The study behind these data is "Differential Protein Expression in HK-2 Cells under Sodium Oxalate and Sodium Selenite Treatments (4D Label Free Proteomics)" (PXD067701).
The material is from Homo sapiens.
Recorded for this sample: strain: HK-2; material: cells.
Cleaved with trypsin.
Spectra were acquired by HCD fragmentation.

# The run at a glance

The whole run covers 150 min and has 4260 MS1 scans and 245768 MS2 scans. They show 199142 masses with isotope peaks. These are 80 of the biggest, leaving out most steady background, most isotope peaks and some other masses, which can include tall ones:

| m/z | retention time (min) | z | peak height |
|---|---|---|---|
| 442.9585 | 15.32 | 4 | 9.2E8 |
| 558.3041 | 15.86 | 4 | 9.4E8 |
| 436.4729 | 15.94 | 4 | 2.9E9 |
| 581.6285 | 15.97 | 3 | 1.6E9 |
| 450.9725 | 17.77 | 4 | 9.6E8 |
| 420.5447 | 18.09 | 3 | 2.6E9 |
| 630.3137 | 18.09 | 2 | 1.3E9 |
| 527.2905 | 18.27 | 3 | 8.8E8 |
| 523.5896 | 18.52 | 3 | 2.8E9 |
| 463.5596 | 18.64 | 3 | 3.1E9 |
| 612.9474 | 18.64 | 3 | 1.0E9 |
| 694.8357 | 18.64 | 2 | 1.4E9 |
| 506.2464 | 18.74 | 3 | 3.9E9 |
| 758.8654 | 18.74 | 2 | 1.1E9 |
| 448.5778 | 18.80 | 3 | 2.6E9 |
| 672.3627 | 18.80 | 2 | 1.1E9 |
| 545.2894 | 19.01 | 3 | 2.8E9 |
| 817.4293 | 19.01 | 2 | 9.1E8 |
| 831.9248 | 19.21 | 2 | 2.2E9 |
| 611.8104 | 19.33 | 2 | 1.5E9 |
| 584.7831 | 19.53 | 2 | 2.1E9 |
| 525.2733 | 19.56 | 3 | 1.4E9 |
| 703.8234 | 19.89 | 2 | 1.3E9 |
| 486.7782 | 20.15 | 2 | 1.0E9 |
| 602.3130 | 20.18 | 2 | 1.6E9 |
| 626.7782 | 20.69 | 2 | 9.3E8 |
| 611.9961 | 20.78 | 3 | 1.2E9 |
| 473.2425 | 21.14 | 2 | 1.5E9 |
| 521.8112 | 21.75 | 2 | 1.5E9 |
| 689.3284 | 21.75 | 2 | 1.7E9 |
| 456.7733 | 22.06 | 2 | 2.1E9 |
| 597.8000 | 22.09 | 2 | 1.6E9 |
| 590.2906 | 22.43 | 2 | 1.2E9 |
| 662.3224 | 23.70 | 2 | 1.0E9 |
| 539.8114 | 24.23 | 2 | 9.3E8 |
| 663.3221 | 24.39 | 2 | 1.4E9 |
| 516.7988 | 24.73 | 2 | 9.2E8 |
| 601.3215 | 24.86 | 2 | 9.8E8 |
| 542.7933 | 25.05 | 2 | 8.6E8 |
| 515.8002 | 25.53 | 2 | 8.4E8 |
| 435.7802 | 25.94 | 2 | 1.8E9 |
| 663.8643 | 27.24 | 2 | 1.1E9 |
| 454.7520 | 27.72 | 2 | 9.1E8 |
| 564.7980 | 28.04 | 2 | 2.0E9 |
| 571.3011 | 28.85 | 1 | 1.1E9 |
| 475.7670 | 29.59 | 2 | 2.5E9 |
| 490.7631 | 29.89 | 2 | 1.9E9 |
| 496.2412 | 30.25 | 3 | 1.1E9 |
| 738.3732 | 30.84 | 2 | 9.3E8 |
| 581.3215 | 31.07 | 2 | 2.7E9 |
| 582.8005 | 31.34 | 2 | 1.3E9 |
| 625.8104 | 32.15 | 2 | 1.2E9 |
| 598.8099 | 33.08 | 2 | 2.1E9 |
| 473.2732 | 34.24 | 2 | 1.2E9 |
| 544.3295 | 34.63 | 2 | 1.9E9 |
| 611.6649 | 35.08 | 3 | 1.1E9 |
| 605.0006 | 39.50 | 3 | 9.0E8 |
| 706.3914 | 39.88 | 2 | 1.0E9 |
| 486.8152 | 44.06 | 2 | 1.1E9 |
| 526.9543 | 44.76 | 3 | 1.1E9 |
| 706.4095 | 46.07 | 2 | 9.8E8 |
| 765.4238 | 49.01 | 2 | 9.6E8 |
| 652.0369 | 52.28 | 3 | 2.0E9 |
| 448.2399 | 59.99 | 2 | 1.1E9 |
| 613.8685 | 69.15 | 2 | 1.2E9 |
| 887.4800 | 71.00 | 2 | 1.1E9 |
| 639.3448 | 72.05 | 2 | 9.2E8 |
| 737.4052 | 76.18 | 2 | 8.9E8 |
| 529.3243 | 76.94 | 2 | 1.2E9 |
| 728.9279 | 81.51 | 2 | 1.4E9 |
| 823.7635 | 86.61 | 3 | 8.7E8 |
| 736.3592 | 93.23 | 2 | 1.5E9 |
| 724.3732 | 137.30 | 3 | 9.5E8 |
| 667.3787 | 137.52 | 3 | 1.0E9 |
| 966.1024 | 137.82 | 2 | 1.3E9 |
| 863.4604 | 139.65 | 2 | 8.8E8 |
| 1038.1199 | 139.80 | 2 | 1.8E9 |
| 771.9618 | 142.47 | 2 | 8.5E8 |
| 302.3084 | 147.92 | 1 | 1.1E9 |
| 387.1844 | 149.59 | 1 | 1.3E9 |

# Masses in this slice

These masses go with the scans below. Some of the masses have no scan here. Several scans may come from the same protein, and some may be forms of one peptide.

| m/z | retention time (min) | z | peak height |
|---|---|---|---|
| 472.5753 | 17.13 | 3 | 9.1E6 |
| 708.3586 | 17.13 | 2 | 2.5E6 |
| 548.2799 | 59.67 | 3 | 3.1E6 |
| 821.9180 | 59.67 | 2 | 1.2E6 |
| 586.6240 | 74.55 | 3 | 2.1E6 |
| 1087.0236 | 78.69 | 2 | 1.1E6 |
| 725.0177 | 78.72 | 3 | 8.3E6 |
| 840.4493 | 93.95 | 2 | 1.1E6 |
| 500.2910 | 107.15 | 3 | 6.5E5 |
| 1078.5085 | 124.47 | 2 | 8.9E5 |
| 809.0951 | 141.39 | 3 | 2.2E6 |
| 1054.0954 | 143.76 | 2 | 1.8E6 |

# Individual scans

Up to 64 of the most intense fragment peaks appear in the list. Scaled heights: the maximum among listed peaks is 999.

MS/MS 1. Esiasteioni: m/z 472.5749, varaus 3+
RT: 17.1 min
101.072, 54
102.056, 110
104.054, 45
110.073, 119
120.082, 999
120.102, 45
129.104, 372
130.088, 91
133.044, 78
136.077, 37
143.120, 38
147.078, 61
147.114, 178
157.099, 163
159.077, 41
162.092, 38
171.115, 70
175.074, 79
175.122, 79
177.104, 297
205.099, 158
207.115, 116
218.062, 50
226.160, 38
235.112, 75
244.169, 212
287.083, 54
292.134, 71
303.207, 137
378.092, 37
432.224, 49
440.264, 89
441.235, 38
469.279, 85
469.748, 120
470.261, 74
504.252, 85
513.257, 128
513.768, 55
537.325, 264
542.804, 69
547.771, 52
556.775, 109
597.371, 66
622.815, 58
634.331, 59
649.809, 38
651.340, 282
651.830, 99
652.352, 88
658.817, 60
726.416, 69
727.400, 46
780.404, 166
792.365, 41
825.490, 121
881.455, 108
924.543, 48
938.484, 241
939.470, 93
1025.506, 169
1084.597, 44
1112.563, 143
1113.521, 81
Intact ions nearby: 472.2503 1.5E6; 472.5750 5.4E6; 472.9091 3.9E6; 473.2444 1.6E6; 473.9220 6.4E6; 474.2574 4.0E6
Candidate peptides:
#1 VGFSSGTENPHGVK: 0.99
Labelled peaks: 102.056 E immonium, 110.073 H immonium, 120.082 F immonium, 129.104 a2, 130.088 y1-NH3, 147.078 internal-SS-CO, 147.114 y1, 157.099 b2, 159.077 internal-GT, 175.074 internal-SS, 177.104 internal-GF-CO, 205.099 internal-GF, 207.115 internal-FS-CO, 235.112 internal-FS, 292.134 internal-GFS, 303.207 y3, 432.224 y8-H2O++, 440.264 y4, 441.235 y8++, 469.748 y9++, 504.252 y10-H2O++, 513.257 y10++, 537.325 y5, 547.771 y11-H2O++, 556.775 y11++, 634.331 y6-NH3, 649.809 y13-H2O++, 658.817 y13++, 780.404 y7, 881.455 y8, 938.484 y9, 1025.506 y10, 1113.521 b11

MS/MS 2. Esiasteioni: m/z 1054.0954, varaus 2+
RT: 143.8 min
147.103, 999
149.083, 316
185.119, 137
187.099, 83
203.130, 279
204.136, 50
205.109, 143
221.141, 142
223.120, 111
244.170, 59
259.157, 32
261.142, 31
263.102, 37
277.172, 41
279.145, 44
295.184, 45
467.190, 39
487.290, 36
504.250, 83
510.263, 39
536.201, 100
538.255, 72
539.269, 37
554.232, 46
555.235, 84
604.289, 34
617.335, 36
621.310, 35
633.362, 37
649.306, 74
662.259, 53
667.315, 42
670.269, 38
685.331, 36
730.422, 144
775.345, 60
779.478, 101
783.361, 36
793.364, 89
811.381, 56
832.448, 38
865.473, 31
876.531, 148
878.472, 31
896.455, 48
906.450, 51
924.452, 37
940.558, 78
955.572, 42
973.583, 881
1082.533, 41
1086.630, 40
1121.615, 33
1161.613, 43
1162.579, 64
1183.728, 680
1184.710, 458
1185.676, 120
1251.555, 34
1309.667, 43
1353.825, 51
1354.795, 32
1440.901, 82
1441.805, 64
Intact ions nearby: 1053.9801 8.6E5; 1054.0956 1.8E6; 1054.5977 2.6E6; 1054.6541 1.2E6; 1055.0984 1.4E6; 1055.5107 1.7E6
Candidate peptides:
#1 DFFGSISGIPLPPPPDLLPK: 0.99
Labelled peaks: 244.170 y2, 263.102 b2, 467.190 b4, 504.250 internal-PPPPD, 554.232 b5, 617.335 internal-PPPPDL, 649.306 b6-H2O, 667.315 b6, 779.478 y7, 793.364 b8-H2O, 811.381 b8, 876.531 y8, 906.450 b9-H2O, 924.452 b9, 955.572 y9-H2O, 973.583 y9, 1183.728 y11, 1353.825 y13

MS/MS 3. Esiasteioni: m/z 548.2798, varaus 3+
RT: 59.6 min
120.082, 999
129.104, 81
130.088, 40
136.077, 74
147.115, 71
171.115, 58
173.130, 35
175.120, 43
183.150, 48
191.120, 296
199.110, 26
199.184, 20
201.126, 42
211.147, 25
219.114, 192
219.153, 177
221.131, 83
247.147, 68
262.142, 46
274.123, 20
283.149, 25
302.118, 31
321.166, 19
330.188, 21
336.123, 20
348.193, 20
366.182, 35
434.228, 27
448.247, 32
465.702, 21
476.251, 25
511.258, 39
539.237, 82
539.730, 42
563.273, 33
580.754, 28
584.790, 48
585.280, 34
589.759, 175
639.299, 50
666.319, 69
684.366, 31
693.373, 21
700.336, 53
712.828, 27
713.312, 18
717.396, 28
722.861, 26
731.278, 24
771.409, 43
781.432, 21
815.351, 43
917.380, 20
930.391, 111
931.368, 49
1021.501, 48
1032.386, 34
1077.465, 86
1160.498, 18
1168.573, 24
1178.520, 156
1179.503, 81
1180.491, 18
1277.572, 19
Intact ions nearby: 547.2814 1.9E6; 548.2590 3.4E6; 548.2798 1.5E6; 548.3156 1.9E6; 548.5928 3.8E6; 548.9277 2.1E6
Candidate peptides:
#1 TPLYFSYSHLVC(+57.02)R: 0.85
Labelled peaks: 120.082 F immonium, 136.077 Y immonium, 171.115 a2, 175.120 y1, 199.110 b2, 434.228 y3, 511.258 y8++, 584.790 y9++, 666.319 y10++, 684.366 y5, 722.861 y11++, 771.409 y6, 1021.501 y8, 1168.573 y9

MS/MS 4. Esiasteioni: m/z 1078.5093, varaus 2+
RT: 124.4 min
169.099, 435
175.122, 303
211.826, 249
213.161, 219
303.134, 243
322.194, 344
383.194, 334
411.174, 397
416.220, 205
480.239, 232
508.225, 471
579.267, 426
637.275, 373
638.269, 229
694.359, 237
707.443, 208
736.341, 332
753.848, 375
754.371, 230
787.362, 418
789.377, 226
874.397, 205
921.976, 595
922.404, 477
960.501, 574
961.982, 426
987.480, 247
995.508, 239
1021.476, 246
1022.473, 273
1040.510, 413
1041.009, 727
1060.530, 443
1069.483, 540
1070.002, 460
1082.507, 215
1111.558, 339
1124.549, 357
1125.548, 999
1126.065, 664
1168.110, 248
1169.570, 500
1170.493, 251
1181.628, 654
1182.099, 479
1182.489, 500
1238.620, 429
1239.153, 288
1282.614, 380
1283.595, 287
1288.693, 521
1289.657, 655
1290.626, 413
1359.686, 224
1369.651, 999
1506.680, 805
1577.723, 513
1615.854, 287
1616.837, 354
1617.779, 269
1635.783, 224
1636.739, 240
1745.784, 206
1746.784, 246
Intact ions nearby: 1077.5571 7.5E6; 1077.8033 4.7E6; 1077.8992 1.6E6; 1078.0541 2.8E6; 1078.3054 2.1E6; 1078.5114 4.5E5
Candidate peptides:
#1 C(+39.99)LGPPAAHSLSEEMELEFR: 0.35
Labelled peaks: 175.122 y1, 322.194 y2, 411.174 b4, 508.225 b5, 579.267 b6, 753.848 y12++, 787.362 b8, 789.377 y13++, 874.397 b9, 987.480 b10, 1069.483 prec-H2O++, 1070.002 prec-NH3++, 1082.507 y8, 1282.614 y10, 1369.651 y11, 1506.680 y12, 1577.723 y13

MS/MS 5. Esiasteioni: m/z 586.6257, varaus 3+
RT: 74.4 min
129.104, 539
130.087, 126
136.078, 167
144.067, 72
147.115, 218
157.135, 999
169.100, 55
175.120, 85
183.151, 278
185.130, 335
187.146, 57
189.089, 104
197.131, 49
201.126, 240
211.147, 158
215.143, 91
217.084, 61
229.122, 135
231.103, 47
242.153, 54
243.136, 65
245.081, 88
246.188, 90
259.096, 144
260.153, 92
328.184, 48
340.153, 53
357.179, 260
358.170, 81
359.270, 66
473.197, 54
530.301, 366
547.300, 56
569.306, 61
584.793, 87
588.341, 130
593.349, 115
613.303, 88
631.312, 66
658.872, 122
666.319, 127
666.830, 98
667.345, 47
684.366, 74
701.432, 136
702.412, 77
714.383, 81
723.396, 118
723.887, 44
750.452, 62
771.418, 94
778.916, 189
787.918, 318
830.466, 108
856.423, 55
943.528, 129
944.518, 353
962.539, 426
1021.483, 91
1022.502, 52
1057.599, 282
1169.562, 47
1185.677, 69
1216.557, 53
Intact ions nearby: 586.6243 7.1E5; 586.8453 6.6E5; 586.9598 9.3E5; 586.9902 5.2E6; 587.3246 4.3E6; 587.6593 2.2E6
Against scan 3, the neutral mass is about 115.04 Da heavier. The peaks in common include that scan's y1, y5, y8, y9++ and y10++.
Candidate peptides:
#1 DTPLYFSYSHLVC(+57.02)R: 0.80
Labelled peaks: 136.078 Y immonium, 175.120 y1, 189.089 a2, 217.084 b2, 547.300 y4, 584.793 y9++, 666.319 y10++, 667.345 y5-NH3, 684.366 y5, 1021.483 y8

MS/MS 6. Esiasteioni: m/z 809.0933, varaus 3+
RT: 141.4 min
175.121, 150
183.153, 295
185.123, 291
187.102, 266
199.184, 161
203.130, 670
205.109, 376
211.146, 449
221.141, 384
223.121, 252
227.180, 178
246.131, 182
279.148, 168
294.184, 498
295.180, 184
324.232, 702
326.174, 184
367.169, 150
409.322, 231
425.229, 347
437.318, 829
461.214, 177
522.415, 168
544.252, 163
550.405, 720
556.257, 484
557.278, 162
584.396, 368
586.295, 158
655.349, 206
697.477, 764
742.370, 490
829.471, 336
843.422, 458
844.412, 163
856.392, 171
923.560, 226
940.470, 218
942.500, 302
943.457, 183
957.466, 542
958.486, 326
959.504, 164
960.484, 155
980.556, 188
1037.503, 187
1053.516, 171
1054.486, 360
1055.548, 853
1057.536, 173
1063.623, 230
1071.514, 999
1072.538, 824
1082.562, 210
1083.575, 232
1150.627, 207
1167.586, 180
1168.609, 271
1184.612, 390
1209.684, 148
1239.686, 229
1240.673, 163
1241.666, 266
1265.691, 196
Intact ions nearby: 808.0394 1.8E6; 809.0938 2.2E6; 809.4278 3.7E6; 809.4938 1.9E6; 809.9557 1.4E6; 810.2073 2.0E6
Candidate peptides:
#1 LPILIFPEGTC(+57.02)INNTSVMMFK: 0.99
Labelled peaks: 183.153 a2, 199.184 internal-IL-CO, 211.146 b2, 227.180 internal-IL, 294.184 y2, 324.232 b3, 409.322 a4, 425.229 y3, 437.318 b4, 550.405 b5, 556.257 y4, 655.349 y5, 697.477 b6, 742.370 y6, 843.422 y7, 856.392 y15-NH3++, 923.560 b8, 957.466 y8, 1053.516 y9-H2O, 1054.486 y9-NH3, 1063.623 b10-H2O, 1071.514 y9, 1167.586 y10-NH3, 1184.612 y10, 1241.666 b11

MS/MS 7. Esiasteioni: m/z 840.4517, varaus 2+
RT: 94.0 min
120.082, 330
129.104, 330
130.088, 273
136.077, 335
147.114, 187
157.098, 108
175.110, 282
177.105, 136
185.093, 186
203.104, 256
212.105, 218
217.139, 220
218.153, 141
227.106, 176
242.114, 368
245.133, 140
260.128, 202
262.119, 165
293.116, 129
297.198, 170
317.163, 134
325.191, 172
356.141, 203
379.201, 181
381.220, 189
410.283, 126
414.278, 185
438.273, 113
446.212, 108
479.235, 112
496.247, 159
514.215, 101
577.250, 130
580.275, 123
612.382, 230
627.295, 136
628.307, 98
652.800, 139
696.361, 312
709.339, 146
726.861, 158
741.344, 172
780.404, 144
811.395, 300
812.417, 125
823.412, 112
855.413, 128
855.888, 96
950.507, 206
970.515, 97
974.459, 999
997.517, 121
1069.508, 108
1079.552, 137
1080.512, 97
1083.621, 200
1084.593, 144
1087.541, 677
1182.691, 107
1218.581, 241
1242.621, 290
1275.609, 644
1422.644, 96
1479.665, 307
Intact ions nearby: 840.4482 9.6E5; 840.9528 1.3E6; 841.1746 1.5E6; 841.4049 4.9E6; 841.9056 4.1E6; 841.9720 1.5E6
Candidate peptides:
#1 GGPLLYEGISLTMNSK: 0.99
Labelled peaks: 129.104 y1-H2O, 130.088 y1-NH3, 136.077 Y immonium, 147.114 y1, 212.105 b3, 325.191 b4, 410.283 a5, 438.273 b5, 479.235 y4, 580.275 y5, 780.404 y7, 950.507 y9, 1079.552 y10, 1242.621 y11

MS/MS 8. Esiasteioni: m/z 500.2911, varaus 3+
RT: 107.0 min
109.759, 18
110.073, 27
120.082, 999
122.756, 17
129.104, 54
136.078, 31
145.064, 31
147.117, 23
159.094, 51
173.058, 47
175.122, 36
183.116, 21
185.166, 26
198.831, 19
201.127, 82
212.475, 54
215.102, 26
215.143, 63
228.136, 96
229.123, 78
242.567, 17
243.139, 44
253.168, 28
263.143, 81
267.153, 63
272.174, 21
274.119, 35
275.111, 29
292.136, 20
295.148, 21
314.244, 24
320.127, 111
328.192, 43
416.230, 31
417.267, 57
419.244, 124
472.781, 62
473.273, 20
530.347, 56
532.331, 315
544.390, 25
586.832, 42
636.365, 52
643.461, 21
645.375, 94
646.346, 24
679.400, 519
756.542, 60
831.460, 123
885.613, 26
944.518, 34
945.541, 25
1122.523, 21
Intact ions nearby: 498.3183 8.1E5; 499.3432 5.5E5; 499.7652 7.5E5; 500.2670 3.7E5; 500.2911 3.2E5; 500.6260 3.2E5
Candidate peptides:
#1 GGLVDLLWDGGLKR: 0.90
Labelled peaks: 159.094 W immonium, 175.122 y1, 228.136 b3, 416.230 y7++, 472.781 y8++, 530.347 y5, 586.832 y10++, 636.365 y11++, 645.375 y6, 831.460 y7

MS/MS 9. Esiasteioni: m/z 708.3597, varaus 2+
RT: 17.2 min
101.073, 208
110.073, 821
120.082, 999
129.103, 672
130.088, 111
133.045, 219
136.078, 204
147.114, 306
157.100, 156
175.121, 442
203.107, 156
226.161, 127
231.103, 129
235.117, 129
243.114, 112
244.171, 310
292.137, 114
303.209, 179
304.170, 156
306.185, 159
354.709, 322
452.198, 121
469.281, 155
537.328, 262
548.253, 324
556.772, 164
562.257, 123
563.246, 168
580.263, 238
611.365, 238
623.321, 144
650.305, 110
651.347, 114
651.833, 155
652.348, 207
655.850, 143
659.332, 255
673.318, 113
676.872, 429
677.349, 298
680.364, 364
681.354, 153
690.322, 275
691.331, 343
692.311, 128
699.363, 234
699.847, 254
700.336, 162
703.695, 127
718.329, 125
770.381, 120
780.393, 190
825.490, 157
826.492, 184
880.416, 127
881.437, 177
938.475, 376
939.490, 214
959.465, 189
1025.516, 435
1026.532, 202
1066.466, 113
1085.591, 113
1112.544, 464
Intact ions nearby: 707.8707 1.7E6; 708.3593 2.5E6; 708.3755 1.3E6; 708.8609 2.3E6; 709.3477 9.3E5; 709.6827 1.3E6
Same neutral mass as scan 1, in a different charge state and at about the same time. The peaks in common include scan 1's y1, y3, y5, y7, y8, y9, y10 and y11++.
Candidate peptides:
#1 VGFSSGTENPHGVK: 0.99
Labelled peaks: 110.073 H immonium, 120.082 F immonium, 129.103 a2, 130.088 y1-NH3, 147.114 y1, 157.100 b2, 303.209 y3, 304.170 b3, 537.328 y5, 548.253 b11-H2O++, 556.772 y11++, 650.305 y13-NH3++, 651.347 y6, 699.847 prec-NH3++, 780.393 y7, 881.437 y8, 938.475 y9, 1025.516 y10, 1112.544 y11

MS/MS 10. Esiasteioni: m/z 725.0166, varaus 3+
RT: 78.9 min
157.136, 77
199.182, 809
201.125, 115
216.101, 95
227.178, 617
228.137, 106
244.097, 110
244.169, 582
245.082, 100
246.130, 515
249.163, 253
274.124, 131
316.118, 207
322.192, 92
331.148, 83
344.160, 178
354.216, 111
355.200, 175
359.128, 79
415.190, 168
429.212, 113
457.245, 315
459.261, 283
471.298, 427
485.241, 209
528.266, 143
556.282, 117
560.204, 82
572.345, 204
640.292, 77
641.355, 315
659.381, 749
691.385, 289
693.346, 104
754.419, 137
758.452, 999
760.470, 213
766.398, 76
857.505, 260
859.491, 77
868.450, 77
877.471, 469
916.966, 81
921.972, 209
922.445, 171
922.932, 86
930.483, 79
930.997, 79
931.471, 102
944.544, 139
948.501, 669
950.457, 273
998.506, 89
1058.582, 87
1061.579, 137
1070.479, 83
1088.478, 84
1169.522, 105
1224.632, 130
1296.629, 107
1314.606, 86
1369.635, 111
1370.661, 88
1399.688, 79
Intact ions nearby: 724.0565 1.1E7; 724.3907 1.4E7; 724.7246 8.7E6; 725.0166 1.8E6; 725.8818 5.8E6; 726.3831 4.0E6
Candidate peptides:
#1 C(+57.02)LGPPAAHSLSEEMELEFR: 0.90
Labelled peaks: 246.130 a2, 274.124 b2, 322.192 y2, 331.148 b3, 693.346 y5, 950.457 y17++, 1169.522 y9, 1369.635 y11

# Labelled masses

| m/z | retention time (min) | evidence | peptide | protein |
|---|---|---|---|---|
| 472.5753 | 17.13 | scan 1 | VGFSSGTENPHGVK | P3H1 |
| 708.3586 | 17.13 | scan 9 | VGFSSGTENPHGVK | P3H1 |
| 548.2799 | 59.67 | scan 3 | TPLYFSYSHLVC(+57.02)R | P3H1 |
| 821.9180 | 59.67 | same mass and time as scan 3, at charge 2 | TPLYFSYSHLVC(+57.02)R | P3H1 |
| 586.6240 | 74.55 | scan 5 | DTPLYFSYSHLVC(+57.02)R (uncertain) | P3H1, if the peptide is right |
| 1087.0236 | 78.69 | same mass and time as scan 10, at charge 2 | C(+57.02)LGPPAAHSLSEEMELEFR | P3H1 |
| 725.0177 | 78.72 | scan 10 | C(+57.02)LGPPAAHSLSEEMELEFR | P3H1 |
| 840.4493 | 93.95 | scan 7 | GGPLLYEGISLTMNSK | P3H1 |
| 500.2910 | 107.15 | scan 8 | GGLVDLLWDGGLKR | GPAT4 |
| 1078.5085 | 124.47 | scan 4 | C(+39.99)LGPPAAHSLSEEMELEFR (only a guess) | P3H1, if the peptide is right |
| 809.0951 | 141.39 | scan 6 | LPILIFPEGTC(+57.02)INNTSVMMFK | GPAT4 (or a close relative) |
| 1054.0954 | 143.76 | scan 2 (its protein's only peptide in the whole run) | DFFGSISGIPLPPPPDLLPK | GLB1L2 (rests on one peptide) |

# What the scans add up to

- Scans 1, 3, 7, 9 and 10: 4 peptides of Prolyl 3-hydroxylase 1 (P3H1, Q32P28). These scans cover residues 123-141, 449-464, 557-569 and 649-662 of its 736 residues. Scans 4 and 5 may belong here too.
- Scans 6 and 8: 2 peptides of Glycerol-3-phosphate acyltransferase 4 (GPAT4, Q86UL3). These scans cover residues 315-335 and 414-427 of its 456 residues. 1 of the peptides could also come from a close relative.